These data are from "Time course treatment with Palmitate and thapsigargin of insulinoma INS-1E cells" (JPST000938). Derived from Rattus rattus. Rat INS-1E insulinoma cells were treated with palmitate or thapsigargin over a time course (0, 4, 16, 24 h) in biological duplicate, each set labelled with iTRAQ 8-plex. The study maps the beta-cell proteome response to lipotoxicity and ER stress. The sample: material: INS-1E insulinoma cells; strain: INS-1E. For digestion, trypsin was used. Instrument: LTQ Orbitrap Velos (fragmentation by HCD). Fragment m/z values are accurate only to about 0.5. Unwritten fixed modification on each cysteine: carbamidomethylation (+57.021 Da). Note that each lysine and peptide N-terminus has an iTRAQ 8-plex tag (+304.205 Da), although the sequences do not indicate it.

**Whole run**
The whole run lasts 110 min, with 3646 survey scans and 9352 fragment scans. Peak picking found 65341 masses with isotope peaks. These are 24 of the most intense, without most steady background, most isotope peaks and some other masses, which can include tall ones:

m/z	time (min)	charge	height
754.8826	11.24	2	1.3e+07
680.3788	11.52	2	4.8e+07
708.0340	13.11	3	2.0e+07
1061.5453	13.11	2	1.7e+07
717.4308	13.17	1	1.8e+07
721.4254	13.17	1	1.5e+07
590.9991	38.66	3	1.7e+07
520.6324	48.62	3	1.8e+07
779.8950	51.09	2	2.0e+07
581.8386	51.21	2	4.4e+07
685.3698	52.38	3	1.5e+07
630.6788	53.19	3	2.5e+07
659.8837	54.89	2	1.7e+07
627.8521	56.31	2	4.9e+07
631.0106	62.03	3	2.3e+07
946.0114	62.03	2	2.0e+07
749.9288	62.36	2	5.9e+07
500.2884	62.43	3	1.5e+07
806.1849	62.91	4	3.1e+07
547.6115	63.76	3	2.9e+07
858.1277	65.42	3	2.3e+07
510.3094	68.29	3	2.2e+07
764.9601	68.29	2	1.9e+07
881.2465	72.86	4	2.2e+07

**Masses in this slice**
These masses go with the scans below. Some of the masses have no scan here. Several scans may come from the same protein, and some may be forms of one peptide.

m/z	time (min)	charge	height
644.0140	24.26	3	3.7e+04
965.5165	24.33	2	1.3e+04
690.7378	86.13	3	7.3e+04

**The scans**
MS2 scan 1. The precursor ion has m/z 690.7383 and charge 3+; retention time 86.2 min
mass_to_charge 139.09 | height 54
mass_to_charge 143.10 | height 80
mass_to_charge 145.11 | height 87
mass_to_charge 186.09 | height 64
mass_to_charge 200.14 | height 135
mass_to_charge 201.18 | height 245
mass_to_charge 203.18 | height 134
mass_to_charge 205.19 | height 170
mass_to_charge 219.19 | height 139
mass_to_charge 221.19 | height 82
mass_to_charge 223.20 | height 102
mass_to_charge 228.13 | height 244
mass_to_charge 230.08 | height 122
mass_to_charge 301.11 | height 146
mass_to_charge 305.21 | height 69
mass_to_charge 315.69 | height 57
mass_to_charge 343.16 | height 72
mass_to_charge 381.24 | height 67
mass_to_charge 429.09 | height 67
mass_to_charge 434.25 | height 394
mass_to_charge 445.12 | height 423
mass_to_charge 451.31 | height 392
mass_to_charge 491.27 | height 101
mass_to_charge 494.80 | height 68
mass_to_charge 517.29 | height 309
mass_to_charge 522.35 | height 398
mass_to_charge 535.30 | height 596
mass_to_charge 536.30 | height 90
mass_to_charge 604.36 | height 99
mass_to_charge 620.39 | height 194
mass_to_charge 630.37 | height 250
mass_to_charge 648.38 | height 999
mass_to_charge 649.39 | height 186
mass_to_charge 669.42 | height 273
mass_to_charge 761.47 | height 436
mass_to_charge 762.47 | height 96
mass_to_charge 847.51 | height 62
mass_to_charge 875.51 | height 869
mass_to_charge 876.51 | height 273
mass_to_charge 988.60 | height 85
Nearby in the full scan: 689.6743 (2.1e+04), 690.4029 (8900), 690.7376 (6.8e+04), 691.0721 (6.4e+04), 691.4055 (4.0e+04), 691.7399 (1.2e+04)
Sequences that fit: unknown

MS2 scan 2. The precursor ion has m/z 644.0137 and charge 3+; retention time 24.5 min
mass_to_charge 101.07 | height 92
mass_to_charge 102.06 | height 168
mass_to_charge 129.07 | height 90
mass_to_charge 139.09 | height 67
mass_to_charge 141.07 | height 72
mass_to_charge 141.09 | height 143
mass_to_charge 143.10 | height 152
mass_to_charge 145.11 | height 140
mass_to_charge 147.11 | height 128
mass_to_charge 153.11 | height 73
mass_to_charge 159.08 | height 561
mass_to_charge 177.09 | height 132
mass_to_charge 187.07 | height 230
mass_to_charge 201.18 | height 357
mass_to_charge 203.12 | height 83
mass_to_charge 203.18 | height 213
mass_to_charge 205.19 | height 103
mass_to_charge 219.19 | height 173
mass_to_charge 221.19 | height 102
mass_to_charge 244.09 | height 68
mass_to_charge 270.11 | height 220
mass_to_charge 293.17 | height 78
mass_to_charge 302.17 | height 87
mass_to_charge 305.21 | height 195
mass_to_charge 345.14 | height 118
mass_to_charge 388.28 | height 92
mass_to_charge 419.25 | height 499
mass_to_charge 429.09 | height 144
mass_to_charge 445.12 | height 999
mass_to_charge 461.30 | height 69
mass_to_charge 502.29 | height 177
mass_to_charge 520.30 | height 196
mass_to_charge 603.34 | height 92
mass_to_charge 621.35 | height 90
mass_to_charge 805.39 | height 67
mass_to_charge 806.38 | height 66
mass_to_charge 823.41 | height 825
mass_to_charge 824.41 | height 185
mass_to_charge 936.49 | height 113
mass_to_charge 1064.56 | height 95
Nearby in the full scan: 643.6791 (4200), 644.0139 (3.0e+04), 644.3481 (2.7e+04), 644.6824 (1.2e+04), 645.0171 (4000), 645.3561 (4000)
Sequences that fit:
  NTTSDLQKAGEGT [fairly high, 90%]
Annotated peaks:
177.09 → y2
419.25 → b1
520.30 → b2
621.35 → b3
823.41 → b5
936.49 → b6
1064.56 → b7
102.06 → y1-18
159.08 → y2-18
345.14 → y4-18
502.29 → b2-18
805.39 → b5-18
824.41 → b5 M+1

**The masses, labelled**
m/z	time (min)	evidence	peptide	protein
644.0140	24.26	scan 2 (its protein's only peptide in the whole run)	NTTSDLQKAGEGT	Hdgfl3 (rests on one peptide)
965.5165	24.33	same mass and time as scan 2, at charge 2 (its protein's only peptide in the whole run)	NTTSDLQKAGEGT	Hdgfl3 (rests on one peptide)
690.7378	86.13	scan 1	unknown	-